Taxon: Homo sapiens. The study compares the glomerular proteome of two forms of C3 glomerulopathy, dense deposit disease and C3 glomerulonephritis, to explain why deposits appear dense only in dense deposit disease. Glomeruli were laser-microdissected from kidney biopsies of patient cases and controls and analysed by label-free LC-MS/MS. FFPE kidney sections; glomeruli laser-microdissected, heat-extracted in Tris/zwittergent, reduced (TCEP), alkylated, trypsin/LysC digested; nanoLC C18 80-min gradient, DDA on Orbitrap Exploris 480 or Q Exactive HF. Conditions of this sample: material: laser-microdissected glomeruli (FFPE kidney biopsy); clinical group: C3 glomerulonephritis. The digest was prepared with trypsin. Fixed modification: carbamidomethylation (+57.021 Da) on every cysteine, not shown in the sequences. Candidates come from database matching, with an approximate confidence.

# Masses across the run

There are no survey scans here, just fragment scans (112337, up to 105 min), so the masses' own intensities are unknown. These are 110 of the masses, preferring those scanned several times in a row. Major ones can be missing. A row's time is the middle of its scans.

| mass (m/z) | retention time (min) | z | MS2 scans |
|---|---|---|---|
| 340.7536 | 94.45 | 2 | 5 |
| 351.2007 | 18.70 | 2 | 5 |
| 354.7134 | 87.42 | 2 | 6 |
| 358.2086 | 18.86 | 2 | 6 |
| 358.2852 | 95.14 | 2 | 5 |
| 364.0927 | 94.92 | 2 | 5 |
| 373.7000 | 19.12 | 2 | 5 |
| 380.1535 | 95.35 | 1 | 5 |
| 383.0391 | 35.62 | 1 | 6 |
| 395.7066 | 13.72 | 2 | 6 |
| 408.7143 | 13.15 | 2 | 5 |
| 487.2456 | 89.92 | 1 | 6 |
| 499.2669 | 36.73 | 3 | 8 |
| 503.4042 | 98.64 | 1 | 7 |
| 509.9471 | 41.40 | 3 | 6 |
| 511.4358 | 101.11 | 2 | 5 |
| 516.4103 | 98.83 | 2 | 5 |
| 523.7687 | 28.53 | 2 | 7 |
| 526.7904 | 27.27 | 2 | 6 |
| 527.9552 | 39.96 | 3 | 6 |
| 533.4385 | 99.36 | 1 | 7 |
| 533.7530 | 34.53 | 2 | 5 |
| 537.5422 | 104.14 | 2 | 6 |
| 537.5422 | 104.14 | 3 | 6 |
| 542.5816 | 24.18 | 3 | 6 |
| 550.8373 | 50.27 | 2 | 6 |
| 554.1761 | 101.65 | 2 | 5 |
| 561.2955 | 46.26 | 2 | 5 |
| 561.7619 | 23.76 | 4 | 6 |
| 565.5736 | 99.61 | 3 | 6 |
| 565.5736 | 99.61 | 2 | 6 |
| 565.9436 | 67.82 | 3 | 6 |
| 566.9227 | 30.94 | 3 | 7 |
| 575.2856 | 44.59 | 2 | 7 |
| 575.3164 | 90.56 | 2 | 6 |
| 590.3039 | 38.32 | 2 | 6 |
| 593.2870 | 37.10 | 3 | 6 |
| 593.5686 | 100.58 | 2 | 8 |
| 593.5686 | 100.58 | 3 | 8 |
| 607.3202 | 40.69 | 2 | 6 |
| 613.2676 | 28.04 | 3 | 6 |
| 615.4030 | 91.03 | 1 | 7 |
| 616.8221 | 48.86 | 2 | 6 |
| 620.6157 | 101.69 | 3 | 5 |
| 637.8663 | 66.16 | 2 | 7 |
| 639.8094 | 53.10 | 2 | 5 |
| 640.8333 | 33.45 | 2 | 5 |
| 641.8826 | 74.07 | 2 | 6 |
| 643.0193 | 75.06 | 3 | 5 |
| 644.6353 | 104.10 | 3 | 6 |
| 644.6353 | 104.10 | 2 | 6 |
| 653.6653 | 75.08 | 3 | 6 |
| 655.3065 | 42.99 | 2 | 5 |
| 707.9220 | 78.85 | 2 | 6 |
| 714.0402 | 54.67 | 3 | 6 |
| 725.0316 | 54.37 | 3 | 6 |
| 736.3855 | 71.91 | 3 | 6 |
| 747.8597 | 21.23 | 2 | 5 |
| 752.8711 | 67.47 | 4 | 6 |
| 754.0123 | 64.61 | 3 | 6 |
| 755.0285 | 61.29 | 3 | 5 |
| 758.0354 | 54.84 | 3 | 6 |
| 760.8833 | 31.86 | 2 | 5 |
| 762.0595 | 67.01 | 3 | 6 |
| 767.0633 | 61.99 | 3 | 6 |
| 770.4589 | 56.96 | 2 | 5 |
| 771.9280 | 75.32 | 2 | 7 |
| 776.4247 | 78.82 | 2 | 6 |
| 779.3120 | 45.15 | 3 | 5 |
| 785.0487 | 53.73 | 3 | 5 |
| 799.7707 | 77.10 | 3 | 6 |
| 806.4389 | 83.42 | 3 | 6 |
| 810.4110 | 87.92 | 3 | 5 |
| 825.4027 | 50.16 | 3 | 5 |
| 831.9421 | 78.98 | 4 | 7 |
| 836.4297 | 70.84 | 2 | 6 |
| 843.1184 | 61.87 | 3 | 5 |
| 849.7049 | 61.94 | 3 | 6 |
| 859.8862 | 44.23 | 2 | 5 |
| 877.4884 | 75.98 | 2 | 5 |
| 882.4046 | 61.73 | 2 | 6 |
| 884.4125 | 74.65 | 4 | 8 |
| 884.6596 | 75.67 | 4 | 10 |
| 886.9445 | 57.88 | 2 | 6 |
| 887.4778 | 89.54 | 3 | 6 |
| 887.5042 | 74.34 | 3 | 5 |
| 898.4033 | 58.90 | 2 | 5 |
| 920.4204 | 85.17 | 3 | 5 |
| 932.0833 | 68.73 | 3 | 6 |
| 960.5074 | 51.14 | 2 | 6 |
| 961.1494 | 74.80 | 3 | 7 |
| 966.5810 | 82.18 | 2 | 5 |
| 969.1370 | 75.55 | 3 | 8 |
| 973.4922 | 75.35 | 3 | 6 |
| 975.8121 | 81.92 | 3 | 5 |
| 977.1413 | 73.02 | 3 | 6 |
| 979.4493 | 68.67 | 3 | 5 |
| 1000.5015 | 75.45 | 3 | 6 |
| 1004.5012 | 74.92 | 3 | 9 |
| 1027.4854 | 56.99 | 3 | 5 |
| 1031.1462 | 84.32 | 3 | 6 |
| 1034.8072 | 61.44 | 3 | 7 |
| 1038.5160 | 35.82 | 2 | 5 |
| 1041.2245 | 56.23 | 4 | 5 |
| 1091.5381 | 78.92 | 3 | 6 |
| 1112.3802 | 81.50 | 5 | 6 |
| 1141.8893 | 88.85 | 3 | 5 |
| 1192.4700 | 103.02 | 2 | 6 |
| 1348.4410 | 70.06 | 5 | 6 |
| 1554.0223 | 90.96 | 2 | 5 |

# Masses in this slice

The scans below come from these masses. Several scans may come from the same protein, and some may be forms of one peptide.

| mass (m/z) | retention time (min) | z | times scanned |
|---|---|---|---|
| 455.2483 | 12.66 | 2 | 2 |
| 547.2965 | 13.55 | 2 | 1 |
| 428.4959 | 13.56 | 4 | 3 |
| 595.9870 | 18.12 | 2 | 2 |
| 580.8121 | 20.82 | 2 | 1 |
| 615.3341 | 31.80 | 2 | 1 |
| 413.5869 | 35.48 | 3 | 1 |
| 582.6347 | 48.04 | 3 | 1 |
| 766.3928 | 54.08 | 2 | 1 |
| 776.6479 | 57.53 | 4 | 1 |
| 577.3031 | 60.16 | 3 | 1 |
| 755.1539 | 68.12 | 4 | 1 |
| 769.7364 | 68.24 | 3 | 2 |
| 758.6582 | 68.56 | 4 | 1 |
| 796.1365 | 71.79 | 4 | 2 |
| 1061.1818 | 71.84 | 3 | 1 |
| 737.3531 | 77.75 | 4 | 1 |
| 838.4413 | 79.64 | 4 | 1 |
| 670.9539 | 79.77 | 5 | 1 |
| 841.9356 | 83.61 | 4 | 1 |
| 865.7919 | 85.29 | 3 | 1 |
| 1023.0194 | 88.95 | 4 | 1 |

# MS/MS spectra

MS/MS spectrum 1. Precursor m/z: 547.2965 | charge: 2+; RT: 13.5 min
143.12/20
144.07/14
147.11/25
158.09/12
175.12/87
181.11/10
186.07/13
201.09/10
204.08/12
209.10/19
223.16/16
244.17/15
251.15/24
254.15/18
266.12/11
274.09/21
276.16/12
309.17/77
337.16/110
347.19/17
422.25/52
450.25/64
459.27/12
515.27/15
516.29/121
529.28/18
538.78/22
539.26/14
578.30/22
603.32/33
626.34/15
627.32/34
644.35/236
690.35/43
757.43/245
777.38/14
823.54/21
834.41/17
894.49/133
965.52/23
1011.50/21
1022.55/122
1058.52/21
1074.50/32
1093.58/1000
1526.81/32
Peptide matches:
1) AGAHLQGGAK[+27.9949]R, 90%
Source protein: Glyceraldehyde-3-phosphate dehydrogenase (GAPDH, P04406)
Fragment matches:
mz,ion
158.09,y1-NH3
175.12,y1
181.11,int AH-CO
209.10,int AH
223.16,int HL-CO
251.15,int HL
266.12,int GAH
309.17,a4
337.16,b4
422.25,a5
450.25,b5
459.27,y4
516.29,y5
578.30,b6
627.32,y6-NH3
644.35,y6
757.43,y7
894.49,y8
965.52,y9
1022.55,y10

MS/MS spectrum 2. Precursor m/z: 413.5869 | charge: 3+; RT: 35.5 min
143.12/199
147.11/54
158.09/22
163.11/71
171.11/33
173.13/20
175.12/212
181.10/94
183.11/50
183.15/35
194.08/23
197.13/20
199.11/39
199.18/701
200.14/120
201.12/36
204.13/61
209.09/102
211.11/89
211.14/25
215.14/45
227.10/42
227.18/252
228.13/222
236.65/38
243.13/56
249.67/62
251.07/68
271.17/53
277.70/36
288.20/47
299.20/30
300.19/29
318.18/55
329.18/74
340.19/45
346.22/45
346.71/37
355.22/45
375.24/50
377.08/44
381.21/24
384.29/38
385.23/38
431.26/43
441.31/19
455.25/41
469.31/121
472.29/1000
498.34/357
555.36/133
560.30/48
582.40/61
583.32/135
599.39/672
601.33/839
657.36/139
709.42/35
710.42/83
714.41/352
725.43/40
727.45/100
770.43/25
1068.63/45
Peptide matches:
1) AVGK[+14.0157]VIPELNGK, 85%
2) something unlisted, 15%
Source protein: Glyceraldehyde-3-phosphate dehydrogenase (GAPDH, P04406)
Fragment matches:
mz,ion
143.12,a2
147.11,y1
171.11,b2
200.14,a3
204.13,y2
228.13,b3
318.18,y3
329.18,y6 2+
431.26,y4
469.31,b5
560.30,y5
582.40,b6
657.36,y6
770.43,y7
1068.63,y10

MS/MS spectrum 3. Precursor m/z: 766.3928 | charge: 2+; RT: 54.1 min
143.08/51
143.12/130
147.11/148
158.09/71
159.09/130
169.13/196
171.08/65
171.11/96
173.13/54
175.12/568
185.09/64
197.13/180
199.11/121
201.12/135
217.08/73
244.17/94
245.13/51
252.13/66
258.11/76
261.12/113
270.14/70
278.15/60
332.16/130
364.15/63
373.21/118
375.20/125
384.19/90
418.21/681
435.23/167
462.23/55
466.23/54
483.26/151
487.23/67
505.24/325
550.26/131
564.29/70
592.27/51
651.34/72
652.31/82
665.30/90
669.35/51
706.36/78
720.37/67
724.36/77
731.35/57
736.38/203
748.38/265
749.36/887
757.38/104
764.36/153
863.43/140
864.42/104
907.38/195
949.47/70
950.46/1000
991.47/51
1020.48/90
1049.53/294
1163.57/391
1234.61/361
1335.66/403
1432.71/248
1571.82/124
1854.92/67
Peptide matches: no peptide assigned

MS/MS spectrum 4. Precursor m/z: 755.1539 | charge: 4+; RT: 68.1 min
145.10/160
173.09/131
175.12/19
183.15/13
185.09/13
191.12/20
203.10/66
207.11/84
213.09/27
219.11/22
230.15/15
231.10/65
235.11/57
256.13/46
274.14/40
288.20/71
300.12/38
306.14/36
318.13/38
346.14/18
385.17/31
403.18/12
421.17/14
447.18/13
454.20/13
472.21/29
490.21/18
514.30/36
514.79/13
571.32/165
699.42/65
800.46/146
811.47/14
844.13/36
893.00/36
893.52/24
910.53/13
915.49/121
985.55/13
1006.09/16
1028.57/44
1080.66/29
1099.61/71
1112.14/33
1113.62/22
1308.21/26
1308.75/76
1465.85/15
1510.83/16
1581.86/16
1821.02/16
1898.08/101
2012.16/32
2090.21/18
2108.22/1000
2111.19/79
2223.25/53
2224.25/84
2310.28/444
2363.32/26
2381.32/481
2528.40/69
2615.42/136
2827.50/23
Peptide matches:
1) TATESFASDPILYRPVAVALDTKGPEIR, 99%
Source protein: Pyruvate kinase PKM (PKM, P14618)
Fragment matches:
mz,ion
145.10,a2
173.09,b2
175.12,y1
185.09,int DP-CO
191.12,int FA-CO
203.10,int TE-CO
207.11,int SF-CO
213.09,int DP
219.11,int FA
230.15,int TK
231.10,int TE
235.11,int SF
256.13,b3-H2O
274.14,b3
288.20,y2
300.12,int SDP
306.14,int SFA
318.13,int TES
385.17,b4-H2O
403.18,b4
421.17,int FASD
472.21,b5-H2O
490.21,b5
514.30,y4
514.79,y9 2+
571.32,y5
699.42,y6
800.46,y7
811.47,y15 2+
893.00,y16 2+
915.49,y8
1006.09,y18 2+
1028.57,y9
1099.61,y10
1112.14,y20 2+
1308.21,y24 2+
1465.85,y14
1898.08,y17
2090.21,y19-H2O
2108.22,y19
2223.25,y20
2224.25,y20 isotope
2310.28,y21
2363.32,y22-H2O
2381.32,y22
2528.40,y23
2615.42,y24
2827.50,y26-H2O

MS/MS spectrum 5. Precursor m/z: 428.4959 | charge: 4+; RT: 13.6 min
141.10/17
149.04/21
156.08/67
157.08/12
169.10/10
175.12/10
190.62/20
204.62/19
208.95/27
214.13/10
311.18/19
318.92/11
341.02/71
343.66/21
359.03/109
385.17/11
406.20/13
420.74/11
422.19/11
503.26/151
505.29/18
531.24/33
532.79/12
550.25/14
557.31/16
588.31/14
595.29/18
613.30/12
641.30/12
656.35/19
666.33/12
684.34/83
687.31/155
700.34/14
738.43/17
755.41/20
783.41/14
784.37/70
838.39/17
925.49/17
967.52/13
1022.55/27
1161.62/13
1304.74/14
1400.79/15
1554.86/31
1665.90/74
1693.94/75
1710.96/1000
Peptide matches:
1) LTEILELLVAAGYFR at M+3, 70%
2) something unlisted, 30%
Source protein: Coiled-coil domain-containing protein 93 (CCDC93, Q567U6), if the peptide is right
Fragment matches:
mz,ion
175.12,y1
505.29,y9 2+
613.30,y5
684.34,y6
783.41,y7

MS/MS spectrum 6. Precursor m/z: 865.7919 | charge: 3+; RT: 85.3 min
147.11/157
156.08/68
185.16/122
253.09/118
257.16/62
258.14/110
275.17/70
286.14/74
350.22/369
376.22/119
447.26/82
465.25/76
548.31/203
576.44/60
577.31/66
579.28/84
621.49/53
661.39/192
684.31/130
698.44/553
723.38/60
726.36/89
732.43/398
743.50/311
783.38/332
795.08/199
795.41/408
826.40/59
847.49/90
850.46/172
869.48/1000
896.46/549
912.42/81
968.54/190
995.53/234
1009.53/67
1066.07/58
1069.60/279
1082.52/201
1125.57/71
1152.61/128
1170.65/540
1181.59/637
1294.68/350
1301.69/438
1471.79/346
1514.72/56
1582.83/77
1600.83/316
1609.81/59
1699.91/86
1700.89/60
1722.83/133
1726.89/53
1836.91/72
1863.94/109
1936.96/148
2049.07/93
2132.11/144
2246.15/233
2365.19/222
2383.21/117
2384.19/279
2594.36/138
Peptide matches:
1) VIHDNFGIVEGLMTTVHAITATQK, 99%
Source protein: Glyceraldehyde-3-phosphate dehydrogenase (GAPDH, P04406)
Fragment matches:
mz,ion
147.11,y1
185.16,a2
253.09,int HD
257.16,y2-H2O
258.14,y2-NH3
275.17,y2
286.14,int VEG
350.22,b3
376.22,y3
447.26,y4
465.25,b4
548.31,y5
577.31,y11-NH3 2+
579.28,b5
661.39,y6
726.36,b6
732.43,y7
783.38,b7
795.08,y22 3+
795.41,y22 3+ isotope
850.46,y16 2+
869.48,y8
896.46,b8
968.54,y9
995.53,b9
1066.07,y20 2+
1069.60,y10
1170.65,y11
1181.59,b11
1294.68,b12
1301.69,y12
1471.79,y14
1582.83,y15-H2O
1600.83,y15
1609.81,b15-H2O
1699.91,y16
1726.89,b16
1863.94,b17
2246.15,y21
2365.19,y22-H2O
2383.21,y22

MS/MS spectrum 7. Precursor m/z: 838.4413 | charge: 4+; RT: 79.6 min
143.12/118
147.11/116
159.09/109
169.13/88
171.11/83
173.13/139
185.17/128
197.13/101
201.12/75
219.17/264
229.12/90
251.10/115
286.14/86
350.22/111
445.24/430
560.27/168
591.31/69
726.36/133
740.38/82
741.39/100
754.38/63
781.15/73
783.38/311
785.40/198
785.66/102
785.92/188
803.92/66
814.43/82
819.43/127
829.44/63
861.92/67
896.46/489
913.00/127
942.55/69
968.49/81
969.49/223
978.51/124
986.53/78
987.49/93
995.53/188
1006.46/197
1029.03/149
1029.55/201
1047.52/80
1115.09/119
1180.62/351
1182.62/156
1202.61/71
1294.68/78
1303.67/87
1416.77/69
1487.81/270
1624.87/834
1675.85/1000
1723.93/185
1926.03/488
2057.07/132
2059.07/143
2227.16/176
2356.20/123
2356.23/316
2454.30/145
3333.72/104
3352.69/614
Relative to scan 6, this peptide measures about 755.38 Da heavier. The peaks in common include that scan's b3, b6, b7, b8, b9, b12 and y1. Moved by the same mass: scan 6's y5 to 1303.67 (y13 here), y6 to 1416.77 (y14 here), y7 to 1487.81 (y15 here), y8 to 1624.87 (y16 here), y9 to 1723.93 (y17 here).
Peptide matches:
1) VIHDNFGIVEGLMTTVHAITATQK[+14.0157]TVDGPSGK, 80%
2) something unlisted, 20%
Source protein: Glyceraldehyde-3-phosphate dehydrogenase (GAPDH, P04406), if the peptide is right
Fragment matches:
mz,ion
143.12,int GI-CO
147.11,y1
171.11,int GI
173.13,int TV-CO
185.17,a2
201.12,int TV
229.12,int VE
286.14,int VEG
350.22,b3
445.24,y5
560.27,y6
591.31,b11 2+
726.36,b6
783.38,b7
803.92,y16-H2O 2+
896.46,b8
913.00,y18 2+
978.51,b9-NH3
995.53,b9
1029.03,y20 2+
1294.68,b12
1303.67,y13
1416.77,y14
1487.81,y15
1624.87,y16
1723.93,y17
1926.03,y19
2057.07,y20
2227.16,y22
2356.23,y23

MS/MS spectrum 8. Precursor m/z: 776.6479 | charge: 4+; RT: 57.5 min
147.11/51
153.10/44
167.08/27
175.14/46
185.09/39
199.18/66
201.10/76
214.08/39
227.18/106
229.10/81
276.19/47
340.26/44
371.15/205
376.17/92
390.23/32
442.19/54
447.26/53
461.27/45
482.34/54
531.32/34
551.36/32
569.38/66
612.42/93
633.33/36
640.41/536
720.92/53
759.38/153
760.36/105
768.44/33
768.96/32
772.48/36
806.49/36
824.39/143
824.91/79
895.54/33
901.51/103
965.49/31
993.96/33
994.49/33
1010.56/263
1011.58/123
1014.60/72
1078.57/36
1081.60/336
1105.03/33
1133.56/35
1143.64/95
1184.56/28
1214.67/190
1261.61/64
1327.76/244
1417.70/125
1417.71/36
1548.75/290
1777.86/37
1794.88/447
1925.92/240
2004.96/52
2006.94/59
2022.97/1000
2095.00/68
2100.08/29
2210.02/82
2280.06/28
Peptide matches:
1) RVIISAPSADAPMFVMGVNHEK[+14.0157]YDNSLK, 70%
2) RVIISAPSADAPMFVMGVNHE[+14.0157]KYDNSLK, 10%
3) RVIISAPSADAPMFVMGVNHEKYD[+14.0157]NSLK, 5%
4) something unlisted, 15%
The site of the modification is ambiguous.
Source protein: Glyceraldehyde-3-phosphate dehydrogenase (GAPDH, P04406)
Fragment matches (best match):
mz,ion
147.11,y1
167.08,int PS-H2O
185.09,int PS
199.18,int II-CO
201.10,int PM-CO
227.18,int II
229.10,int PM
371.15,int PSAD
376.17,int PMF
442.19,int PSADA
461.27,y4
482.34,b4
551.36,b5-H2O
569.38,b5
612.42,a6
640.41,b6
806.49,b8-H2O
895.54,b9
1010.56,b10
1081.60,b11
1105.03,y19 2+
1261.61,y10
1417.70,y12
1548.75,y13
1777.86,y15-NH3
1794.88,y15
1925.92,y16
2004.96,y17-H2O
2022.97,y17
2280.06,y20

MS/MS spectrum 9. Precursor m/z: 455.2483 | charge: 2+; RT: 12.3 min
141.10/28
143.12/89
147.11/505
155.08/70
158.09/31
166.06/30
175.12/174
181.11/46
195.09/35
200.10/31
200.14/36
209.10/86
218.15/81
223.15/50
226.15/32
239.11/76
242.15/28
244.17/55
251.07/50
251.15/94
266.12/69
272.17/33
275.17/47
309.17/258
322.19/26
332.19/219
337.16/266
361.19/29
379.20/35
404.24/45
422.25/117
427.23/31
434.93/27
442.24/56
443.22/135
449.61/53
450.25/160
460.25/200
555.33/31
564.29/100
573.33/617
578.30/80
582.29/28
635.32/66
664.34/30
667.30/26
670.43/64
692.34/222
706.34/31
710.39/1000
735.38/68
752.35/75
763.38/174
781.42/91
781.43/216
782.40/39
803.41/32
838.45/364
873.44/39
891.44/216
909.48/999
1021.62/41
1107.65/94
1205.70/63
Compared with scan 1, the neutral mass is about 184.10 Da lighter. Shared peaks include scan 1's b4, b5 and b6. Shifted by that mass: that scan's y4 to 275.17 (y3 here), y5 to 332.19 (y4 here), y6 to 460.25 (y5 here), y7 to 573.33 (y6 here), y8 to 710.39 (y7 here).
Peptide matches:
1) AGAHLQGGAK, 99%
Source protein: Glyceraldehyde-3-phosphate dehydrogenase (GAPDH, P04406)
Fragment matches:
mz,ion
147.11,y1
181.11,int AH-CO
200.10,b3
200.14,y2-H2O
209.10,int AH
218.15,y2
223.15,int HL-CO
242.15,int LQ
251.15,int HL
266.12,int GAH
275.17,y3
309.17,b7-H2O 2+
322.19,int AHL
332.19,y4
337.16,b4
379.20,int HLQ
422.25,a5
443.22,y5-NH3
450.25,b5
460.25,y5
573.33,y6
578.30,b6
635.32,b7
692.34,b8
710.39,y7
763.38,b9
781.43,y8
838.45,y9

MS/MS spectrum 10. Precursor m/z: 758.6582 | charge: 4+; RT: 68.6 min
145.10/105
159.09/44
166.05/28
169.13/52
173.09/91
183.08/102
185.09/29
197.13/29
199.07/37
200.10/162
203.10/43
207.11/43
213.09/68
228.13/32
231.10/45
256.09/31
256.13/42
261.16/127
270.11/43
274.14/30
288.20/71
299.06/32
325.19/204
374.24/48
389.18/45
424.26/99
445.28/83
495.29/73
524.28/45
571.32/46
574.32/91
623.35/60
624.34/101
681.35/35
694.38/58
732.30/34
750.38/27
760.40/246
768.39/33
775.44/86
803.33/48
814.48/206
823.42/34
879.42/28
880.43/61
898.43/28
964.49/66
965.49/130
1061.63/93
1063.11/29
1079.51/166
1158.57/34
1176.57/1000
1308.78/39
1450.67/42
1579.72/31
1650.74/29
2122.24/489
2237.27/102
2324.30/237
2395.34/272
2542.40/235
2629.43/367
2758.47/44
Peptide matches:
1) TATESFASDPILYRPVAVALDTK[+14.0157]GPEIR, 40%
2) something unlisted, 60%
Source protein: Pyruvate kinase PKM (PKM, P14618), if the peptide is right
Fragment matches:
mz,ion
145.10,a2
173.09,b2
256.13,b3-H2O
274.14,b3
288.20,y2
571.32,y5
775.44,y21 3+
814.48,y7
1061.63,y19 2+
2122.24,y19
2237.27,y20
2324.30,y21
2395.34,y22
2542.40,y23
2629.43,y24
2758.47,y25

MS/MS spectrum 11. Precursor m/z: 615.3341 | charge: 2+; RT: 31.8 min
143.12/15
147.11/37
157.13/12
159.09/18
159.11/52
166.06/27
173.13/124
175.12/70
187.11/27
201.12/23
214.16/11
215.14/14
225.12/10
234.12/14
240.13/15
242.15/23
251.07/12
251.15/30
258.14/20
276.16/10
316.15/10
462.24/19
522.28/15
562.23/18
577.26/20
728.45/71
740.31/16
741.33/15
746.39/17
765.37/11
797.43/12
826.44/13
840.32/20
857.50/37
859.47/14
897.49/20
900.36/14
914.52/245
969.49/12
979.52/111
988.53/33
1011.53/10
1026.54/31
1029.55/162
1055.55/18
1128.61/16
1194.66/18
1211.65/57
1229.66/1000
Peptide matches:
1) TVDGPSGK[+14.0157]LWR, 80%
2) something unlisted, 20%
Source protein: Glyceraldehyde-3-phosphate dehydrogenase (GAPDH, P04406), if the peptide is right
Fragment matches:
mz,ion
159.09,immonium W
173.13,a2
175.12,y1
201.12,b2
316.15,b3
857.50,y7
897.49,y8-NH3
914.52,y8
1029.55,y9
1055.55,b10
1128.61,y10
1229.66,precursor

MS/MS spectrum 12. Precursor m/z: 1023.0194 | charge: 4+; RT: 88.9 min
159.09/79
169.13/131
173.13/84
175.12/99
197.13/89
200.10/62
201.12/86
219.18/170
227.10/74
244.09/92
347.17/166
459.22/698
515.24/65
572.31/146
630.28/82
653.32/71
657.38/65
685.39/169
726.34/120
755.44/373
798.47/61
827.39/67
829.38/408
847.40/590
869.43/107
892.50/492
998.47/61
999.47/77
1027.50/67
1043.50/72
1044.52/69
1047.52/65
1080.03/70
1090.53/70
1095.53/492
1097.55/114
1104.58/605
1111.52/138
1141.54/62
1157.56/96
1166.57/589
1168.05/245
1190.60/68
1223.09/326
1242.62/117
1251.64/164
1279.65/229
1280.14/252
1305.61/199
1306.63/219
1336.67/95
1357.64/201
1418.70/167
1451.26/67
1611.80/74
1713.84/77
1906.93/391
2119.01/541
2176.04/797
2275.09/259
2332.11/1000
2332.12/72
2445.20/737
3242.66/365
Peptide matches:
1) QAFQGDSIPVFDLLILGVGPDGHTCSLFPDHPLLQER, 98%
Source protein: 6-phosphogluconolactonase (PGLS, O95336)
Fragment matches:
mz,ion
169.13,int PV-CO
173.13,int SI-CO
175.12,y1
197.13,int PV
200.10,b2
201.12,int SI
347.17,b3
459.22,int PVFD
685.39,int PVFDLL
755.44,y6
829.38,b8-H2O
847.40,b8
892.50,y7
1043.50,b10
1104.58,y9
1157.56,y21-H2O 2+
1166.57,y21 2+
1190.60,b11
1223.09,y22 2+
1251.64,y10
1279.65,y23 2+
1305.61,b12
1418.70,b13
1611.80,y13
1906.93,y16
2119.01,y18
2176.04,y19
2275.09,y20
2332.11,y21
2445.20,y22
3242.66,y29

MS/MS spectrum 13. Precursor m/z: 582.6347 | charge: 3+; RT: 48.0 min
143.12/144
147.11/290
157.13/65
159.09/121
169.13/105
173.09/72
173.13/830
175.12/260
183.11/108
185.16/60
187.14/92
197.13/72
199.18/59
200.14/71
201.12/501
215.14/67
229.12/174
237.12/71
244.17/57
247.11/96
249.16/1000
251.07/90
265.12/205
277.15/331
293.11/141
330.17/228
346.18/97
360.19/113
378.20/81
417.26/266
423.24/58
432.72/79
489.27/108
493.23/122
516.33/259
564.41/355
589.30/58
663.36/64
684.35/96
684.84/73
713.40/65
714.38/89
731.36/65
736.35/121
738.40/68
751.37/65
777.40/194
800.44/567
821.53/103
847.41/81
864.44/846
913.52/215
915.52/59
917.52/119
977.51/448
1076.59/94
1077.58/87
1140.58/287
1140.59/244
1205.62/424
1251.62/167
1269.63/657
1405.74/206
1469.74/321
Peptide matches:
1) LYTVEYLSNM[+15.9949]VGGRK, 99%
Source protein: Bleomycin hydrolase (BLMH, Q13867)
Fragment matches:
mz,ion
147.11,y1
173.13,int TV-CO
183.11,int TV-H2O
201.12,int TV
229.12,int VE
237.12,int YT-CO
247.11,int YT-H2O
249.16,a2
265.12,int YT
277.15,b2
293.11,int EY
330.17,int TVE
360.19,b3-H2O
378.20,b3
417.26,y4
432.72,y8 2+
489.27,y9 2+
493.23,int YTVE
516.33,y5
663.36,y6
684.84,y12 2+
713.40,y7-CH4SO
751.37,b6-H2O
777.40,y7
800.44,y8-CH4SO
847.41,y8-NH3
864.44,y8
913.52,y9-CH4SO
977.51,y9
1140.58,y10
1205.62,y11-CH4SO
1251.62,y11-H2O
1269.63,y11
1405.74,y13-CH4SO
1469.74,y13

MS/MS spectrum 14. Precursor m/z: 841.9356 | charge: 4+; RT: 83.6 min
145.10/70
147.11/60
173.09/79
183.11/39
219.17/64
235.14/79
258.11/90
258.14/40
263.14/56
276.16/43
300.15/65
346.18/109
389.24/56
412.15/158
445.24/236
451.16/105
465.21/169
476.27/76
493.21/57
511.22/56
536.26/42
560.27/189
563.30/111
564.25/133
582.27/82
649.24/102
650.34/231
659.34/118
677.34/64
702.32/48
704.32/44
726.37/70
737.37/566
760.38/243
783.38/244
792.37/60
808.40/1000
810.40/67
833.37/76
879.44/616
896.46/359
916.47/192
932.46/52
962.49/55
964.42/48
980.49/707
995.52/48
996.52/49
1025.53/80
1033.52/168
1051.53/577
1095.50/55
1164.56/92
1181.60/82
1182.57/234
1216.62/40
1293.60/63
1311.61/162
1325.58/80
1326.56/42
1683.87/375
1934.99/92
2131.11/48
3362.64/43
Relative to scan 6, this peptide measures about 769.36 Da heavier. The peaks in common include that scan's b7, b8, b11 and y1. Moved by the same mass, divided by the ion's charge: that scan's y4 to 1216.62 (y12 here), y22 3+ to 1051.53 (y30 3+ here).
Peptide matches:
1) VIHDNFGIVEGLMTTVHAITATQK[+27.9949]TVDGPSGK, 90%
Source protein: Glyceraldehyde-3-phosphate dehydrogenase (GAPDH, P04406)
Fragment matches:
mz,ion
147.11,y1
300.15,int EGL
445.24,y5
560.27,y6
659.34,y7
760.38,y8
783.38,b7
879.44,b8-NH3
896.46,b8
916.47,y9
1025.53,b29 3+
1051.53,y30 3+
1164.56,b11-NH3
1181.60,b11
1216.62,y12
1934.99,b18
2131.11,b20-H2O

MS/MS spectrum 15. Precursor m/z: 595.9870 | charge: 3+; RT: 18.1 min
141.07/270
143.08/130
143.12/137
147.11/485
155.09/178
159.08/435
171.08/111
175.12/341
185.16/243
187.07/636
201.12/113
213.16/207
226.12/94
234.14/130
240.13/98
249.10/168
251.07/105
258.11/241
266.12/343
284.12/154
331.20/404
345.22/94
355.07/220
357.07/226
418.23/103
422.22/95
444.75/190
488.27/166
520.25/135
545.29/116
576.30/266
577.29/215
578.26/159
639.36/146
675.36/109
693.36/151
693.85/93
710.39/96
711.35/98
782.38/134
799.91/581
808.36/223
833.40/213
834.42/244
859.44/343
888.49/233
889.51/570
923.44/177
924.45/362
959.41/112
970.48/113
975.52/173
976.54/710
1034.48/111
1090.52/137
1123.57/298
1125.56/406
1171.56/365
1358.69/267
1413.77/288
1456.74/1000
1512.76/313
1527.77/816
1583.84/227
Peptide matches:
1) SERPRAPGPQAGPGPGVR, 90%
Source protein: Wolframin (WFS1, O76024)
Fragment matches:
mz,ion
175.12,y1
545.29,y12 2+
639.36,y7
693.36,y8-NH3
710.39,y8
834.42,b8-NH3
1358.69,b14
1413.77,y15
1512.76,b16

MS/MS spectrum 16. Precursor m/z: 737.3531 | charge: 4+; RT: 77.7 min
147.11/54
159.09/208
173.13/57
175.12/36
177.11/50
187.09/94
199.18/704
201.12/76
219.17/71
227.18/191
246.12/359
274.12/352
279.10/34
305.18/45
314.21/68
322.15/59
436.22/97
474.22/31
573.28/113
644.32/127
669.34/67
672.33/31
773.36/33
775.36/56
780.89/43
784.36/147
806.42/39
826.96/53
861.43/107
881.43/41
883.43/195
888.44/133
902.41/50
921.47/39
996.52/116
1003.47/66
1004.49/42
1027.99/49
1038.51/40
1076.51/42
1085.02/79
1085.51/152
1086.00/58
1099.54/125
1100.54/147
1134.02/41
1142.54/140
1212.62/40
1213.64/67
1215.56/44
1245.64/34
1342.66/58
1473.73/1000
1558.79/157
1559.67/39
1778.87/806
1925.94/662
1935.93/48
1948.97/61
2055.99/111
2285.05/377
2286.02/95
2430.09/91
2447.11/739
Peptide matches:
1) LISWYDNEFGYSNRVVDLMAHMASK, 99%
Source protein: Glyceraldehyde-3-phosphate dehydrogenase (GAPDH, P04406)
Fragment matches:
mz,ion
147.11,y1
159.09,immonium W
173.13,int IS-CO
199.18,a2
201.12,int IS
227.18,b2
246.12,int SW-CO
274.12,int SW
279.10,int YD
305.18,y3
314.21,b3
436.22,y4
573.28,y5
644.32,y6
775.36,y7
861.43,y15 2+
881.43,y16-NH3 2+
888.44,y8
1003.47,y9
1027.99,y18 2+
1076.51,y19-NH3 2+
1085.02,y19 2+
1085.51,y10-NH3
1134.02,y20-NH3 2+
1142.54,y20 2+
1215.56,y21-NH3 2+
1558.79,y14
1778.87,y16
1925.94,y17
2285.05,b19-H2O
2286.02,b19-NH3
2430.09,y21-NH3
2447.11,y21

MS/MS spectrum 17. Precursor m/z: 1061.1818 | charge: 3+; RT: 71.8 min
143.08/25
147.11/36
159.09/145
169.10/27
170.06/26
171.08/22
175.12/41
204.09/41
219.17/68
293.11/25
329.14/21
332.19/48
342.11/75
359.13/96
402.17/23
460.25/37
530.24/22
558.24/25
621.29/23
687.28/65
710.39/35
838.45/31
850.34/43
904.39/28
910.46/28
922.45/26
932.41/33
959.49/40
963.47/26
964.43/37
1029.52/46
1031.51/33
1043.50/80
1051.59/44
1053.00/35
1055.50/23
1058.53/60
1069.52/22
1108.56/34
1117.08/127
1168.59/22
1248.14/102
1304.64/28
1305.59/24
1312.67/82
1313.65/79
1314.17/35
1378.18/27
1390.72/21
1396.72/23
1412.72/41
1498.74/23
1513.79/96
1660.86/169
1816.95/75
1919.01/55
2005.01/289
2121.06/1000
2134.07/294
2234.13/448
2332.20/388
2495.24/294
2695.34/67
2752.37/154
Relative to scan 9, the neutral mass is about 2272.04 Da heavier. Shared peaks include scan 9's y1, y4, y5, y7 and y9.
Peptide matches:
1) WGDAGAEYVVESTGVFTTMEK[+14.0157]AGAHLQGGAK, 85%
2) something unlisted, 15%
Source protein: Glyceraldehyde-3-phosphate dehydrogenase (GAPDH, P04406)
Fragment matches:
mz,ion
147.11,y1
159.09,immonium W
293.11,int EY
329.14,int AGAE
332.19,y4
359.13,b3
460.25,y5
530.24,a6
558.24,b6
687.28,b7
710.39,y7
838.45,y9
850.34,b8
959.49,y19 2+
1051.59,y11
1055.50,precursor-NH3 3+
1058.53,y21-H2O 2+
1108.56,y22-NH3 2+
1117.08,y22 2+
1248.14,y24 2+
1312.67,y25 2+
1412.72,y14
1513.79,y15
1660.86,y16
1816.95,y18
2005.01,y20
2134.07,y21
2332.20,y23
2495.24,y24
2695.34,y26
2752.37,y27

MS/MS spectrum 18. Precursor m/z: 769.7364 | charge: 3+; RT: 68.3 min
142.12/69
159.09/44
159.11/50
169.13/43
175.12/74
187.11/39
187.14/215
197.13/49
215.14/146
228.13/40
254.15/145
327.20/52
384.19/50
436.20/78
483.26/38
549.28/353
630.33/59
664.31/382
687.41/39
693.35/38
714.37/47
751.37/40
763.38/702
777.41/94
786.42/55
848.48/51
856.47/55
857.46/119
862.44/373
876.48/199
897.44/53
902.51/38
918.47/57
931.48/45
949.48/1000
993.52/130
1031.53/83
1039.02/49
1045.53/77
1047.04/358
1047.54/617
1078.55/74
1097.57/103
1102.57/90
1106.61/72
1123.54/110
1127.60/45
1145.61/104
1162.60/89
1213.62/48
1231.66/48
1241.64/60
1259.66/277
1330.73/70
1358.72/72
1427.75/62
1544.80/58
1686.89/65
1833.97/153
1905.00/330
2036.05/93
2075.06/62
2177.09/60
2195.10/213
Peptide matches:
1) LTGMAFRVPTANVSVVDLTCR, 99%
Source protein: Glyceraldehyde-3-phosphate dehydrogenase (GAPDH, P04406)
Fragment matches:
mz,ion
175.12,y1
187.14,a2
197.13,b2-H2O
215.14,b2
254.15,b3-H2O
384.19,int PTAN
436.20,y3
483.26,int PTANV
549.28,y4
630.33,b12 2+
664.31,y5
714.37,b14-H2O 2+
763.38,y6
777.41,b7
848.48,a8
862.44,y7
876.48,b8
931.48,y8-H2O
949.48,y8
1047.04,y19 2+
1047.54,y19 2+ isotope
1097.57,y20 2+
1127.60,b11-H2O
1145.61,b11
1162.60,y10
1231.66,a12
1241.64,b12-H2O
1259.66,b12
1330.73,a13
1358.72,b13
1427.75,b14-H2O
1686.89,y15
1833.97,y16
1905.00,y17
2036.05,y18
2075.06,y19-H2O
2177.09,y20-NH3

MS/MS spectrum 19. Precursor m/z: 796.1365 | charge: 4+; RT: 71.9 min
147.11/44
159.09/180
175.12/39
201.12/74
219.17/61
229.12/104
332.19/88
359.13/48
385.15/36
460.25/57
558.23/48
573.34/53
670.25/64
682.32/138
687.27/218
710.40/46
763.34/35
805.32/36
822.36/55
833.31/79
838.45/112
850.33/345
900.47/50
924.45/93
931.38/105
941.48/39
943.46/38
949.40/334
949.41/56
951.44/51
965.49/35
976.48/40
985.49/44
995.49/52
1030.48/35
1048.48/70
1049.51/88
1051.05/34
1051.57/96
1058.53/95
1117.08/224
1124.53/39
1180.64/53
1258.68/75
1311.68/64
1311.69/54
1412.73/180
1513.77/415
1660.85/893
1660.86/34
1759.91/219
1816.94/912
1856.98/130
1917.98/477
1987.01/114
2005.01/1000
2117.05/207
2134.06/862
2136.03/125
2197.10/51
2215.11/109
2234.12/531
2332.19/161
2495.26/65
Same neutral mass as scan 17, at another charge and at about the same time. Recurring here: that scan's y15, y16, y18, y20, y21, y22 2+, y23 and y24.
Peptide matches:
1) WGDAGAEYVVESTGVFTTMEK[+14.0157]AGAHLQGGAK, 75%
2) WGDAGAEYVVESTGVFTTME[+14.0157]KAGAHLQGGAK, 10%
3) something unlisted, 15%
The site of the modification is ambiguous.
Source protein: Glyceraldehyde-3-phosphate dehydrogenase (GAPDH, P04406)
Fragment matches (best match):
mz,ion
147.11,y1
159.09,immonium W
201.12,y2-NH3
229.12,int VE
332.19,y4
359.13,b3
460.25,y5
558.23,b6
573.34,y6
687.27,b7
710.40,y7
838.45,y9
850.33,b8
949.40,b9
1048.48,b10
1058.53,y21-H2O 2+
1117.08,y22 2+
1180.64,y12
1311.69,y13
1412.73,y14
1513.77,y15
1660.85,y16
1759.91,y17
1816.94,y18
1917.98,y19
1987.01,y20-H2O
2005.01,y20
2117.05,y21-NH3
2134.06,y21
2215.11,y22-H2O
2332.19,y23
2495.26,y24

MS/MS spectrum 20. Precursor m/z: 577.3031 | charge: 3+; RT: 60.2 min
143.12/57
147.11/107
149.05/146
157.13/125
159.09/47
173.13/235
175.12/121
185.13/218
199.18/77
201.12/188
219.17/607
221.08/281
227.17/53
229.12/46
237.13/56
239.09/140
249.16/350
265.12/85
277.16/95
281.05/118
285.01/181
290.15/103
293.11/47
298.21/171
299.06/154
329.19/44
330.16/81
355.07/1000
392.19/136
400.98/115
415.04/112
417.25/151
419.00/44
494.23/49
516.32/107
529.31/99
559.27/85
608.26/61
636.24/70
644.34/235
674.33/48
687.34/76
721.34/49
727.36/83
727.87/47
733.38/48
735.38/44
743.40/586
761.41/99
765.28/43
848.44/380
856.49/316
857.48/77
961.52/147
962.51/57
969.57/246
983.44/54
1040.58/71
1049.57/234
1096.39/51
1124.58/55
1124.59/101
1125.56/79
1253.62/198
Against scan 13, the neutral mass is about 15.99 Da lighter. Shared peaks include that scan's b2, y1, y4 and y5. Shifted by that mass: scan 13's y7 to 761.41, y8 to 848.44, y9 to 961.52, y10 to 1124.59, y11 to 1253.62.
Peptide matches:
1) LYTVEYLSNMVGGRK, 99%
Source protein: Bleomycin hydrolase (BLMH, Q13867)
Fragment matches:
mz,ion
147.11,y1
249.16,a2
277.16,b2
417.25,y4
516.32,y5
727.36,y13 2+
761.41,y7
848.44,y8
961.52,y9
1124.59,y10
1253.62,y11

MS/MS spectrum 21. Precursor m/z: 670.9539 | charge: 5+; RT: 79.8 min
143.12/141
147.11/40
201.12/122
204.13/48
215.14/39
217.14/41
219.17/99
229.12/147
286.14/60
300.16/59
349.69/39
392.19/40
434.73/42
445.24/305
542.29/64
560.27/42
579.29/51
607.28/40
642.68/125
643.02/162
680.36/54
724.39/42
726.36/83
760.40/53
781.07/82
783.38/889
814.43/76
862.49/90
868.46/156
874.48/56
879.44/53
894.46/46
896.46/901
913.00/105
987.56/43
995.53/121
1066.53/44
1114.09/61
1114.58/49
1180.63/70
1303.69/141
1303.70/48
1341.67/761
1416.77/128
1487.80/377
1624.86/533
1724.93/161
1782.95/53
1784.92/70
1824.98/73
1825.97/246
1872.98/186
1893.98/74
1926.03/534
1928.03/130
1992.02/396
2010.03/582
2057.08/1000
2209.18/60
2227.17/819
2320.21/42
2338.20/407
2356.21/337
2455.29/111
Compared with scan 14, this peptide measures about 13.98 Da lighter. Shared peaks include that scan's b7, b8, y1, y5 and y6.
Peptide matches:
1) VIHDNFGIVEGLMTTVHAITATQK[+14.0157]TVDGPSGK, 80%
2) something unlisted, 20%
Source protein: Glyceraldehyde-3-phosphate dehydrogenase (GAPDH, P04406), if the peptide is right
Fragment matches:
mz,ion
147.11,y1
201.12,int TV
204.13,y2
215.14,int IT
229.12,int VE
286.14,int VEG
300.16,int EGL
392.19,b7 2+
445.24,y5
542.29,y16 3+
560.27,y6
579.29,b5
642.68,y19 3+
726.36,b6
783.38,b7
879.44,b8-NH3
896.46,b8
913.00,y18 2+
995.53,b9
1066.53,b20-NH3 2+
1114.09,y22 2+
1114.58,y11-NH3
1303.69,y13
1416.77,y14
1487.80,y15
1624.86,y16
1824.98,y18
1926.03,y19
2057.08,y20
2209.18,y22-H2O
2227.17,y22
2338.20,y23-H2O
2356.21,y23
2455.29,y24

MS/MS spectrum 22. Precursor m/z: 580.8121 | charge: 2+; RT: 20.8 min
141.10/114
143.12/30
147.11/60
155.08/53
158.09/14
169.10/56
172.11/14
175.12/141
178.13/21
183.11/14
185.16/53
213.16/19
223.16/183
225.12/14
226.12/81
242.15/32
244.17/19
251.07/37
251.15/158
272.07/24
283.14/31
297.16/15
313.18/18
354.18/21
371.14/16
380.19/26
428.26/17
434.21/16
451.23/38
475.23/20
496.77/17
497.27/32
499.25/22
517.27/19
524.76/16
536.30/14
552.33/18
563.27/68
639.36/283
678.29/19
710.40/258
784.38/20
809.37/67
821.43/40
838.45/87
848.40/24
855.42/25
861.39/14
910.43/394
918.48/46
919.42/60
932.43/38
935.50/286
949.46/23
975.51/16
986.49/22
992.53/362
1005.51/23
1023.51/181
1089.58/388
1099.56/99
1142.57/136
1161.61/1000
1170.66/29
Compared with scan 15, the neutral mass is about 625.33 Da lighter. Shared peaks include scan 15's y1, y7 and y8.
Peptide matches:
1) APGPQAGPGPGVR, 99%
Source protein: Wolframin (WFS1, O76024)
Fragment matches:
mz,ion
141.10,a2
155.08,int PG
158.09,y1-NH3
169.10,b2
175.12,y1
226.12,b3
283.14,int GPQ
297.16,int PQA
354.18,int GPQA
380.19,int PGPQ
428.26,y4
434.21,b5-NH3
451.23,b5
496.77,y11 2+
639.36,y7
710.40,y8
821.43,y9-NH3
838.45,y9
918.48,y10-NH3
935.50,y10
975.51,y11-NH3
992.53,y11
1089.58,y12
Probably mixed in: HLTYENVER, 2+, precursor 580.79. Ions: b2 251.15, y4 517.27, y6 809.37, y7 910.43, y8 1023.51

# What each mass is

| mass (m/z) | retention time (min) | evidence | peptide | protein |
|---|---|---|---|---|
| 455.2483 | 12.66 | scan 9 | AGAHLQGGAK | GAPDH |
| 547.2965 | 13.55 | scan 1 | AGAHLQGGAK[+27.9949]R | GAPDH |
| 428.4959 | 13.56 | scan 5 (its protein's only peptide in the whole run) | LTEILELLVAAGYFR at M+3 (uncertain) | CCDC93, if the peptide is right (rests on one peptide) |
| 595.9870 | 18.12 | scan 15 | SERPRAPGPQAGPGPGVR | WFS1 |
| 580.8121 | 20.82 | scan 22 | APGPQAGPGPGVR | WFS1 |
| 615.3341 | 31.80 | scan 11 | TVDGPSGK[+14.0157]LWR (uncertain) | GAPDH, if the peptide is right |
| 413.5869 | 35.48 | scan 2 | AVGK[+14.0157]VIPELNGK | GAPDH |
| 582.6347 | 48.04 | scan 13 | LYTVEYLSNM[+15.9949]VGGRK | BLMH |
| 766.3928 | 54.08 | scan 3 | not assigned | - |
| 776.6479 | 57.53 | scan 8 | RVIISAPSADAPMFVMGVNHEK[+14.0157]YDNSLK (site uncertain) | GAPDH |
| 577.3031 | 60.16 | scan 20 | LYTVEYLSNMVGGRK | BLMH |
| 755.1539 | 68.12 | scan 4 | TATESFASDPILYRPVAVALDTKGPEIR | PKM |
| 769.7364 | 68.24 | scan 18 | LTGMAFRVPTANVSVVDLTCR | GAPDH |
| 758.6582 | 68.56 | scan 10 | TATESFASDPILYRPVAVALDTK[+14.0157]GPEIR (only a guess) | PKM, if the peptide is right |
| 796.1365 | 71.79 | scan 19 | WGDAGAEYVVESTGVFTTMEK[+14.0157]AGAHLQGGAK (site uncertain) | GAPDH |
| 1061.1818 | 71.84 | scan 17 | WGDAGAEYVVESTGVFTTMEK[+14.0157]AGAHLQGGAK | GAPDH |
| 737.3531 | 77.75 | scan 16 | LISWYDNEFGYSNRVVDLMAHMASK | GAPDH |
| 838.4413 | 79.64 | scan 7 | VIHDNFGIVEGLMTTVHAITATQK[+14.0157]TVDGPSGK (uncertain) | GAPDH, if the peptide is right |
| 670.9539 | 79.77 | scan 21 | VIHDNFGIVEGLMTTVHAITATQK[+14.0157]TVDGPSGK (uncertain) | GAPDH, if the peptide is right |
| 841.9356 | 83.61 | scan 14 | VIHDNFGIVEGLMTTVHAITATQK[+27.9949]TVDGPSGK | GAPDH |
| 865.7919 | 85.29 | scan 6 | VIHDNFGIVEGLMTTVHAITATQK | GAPDH |
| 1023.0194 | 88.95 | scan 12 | QAFQGDSIPVFDLLILGVGPDGHTCSLFPDHPLLQER | PGLS |

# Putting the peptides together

- Scans 1, 2, 6, 8, 9, 14, 16, 17, 18 and 19: 9 peptides of Glyceraldehyde-3-phosphate dehydrogenase (GAPDH, P04406). These scans cover residues 87-145, 163-194, 216-248 and 310-334 of its 335 residues. Scans 7, 11 and 21 may belong here too.
- Scans 15 and 22: 2 peptides of Wolframin (WFS1, O76024). These scans cover residues 38-55 of its 890 residues.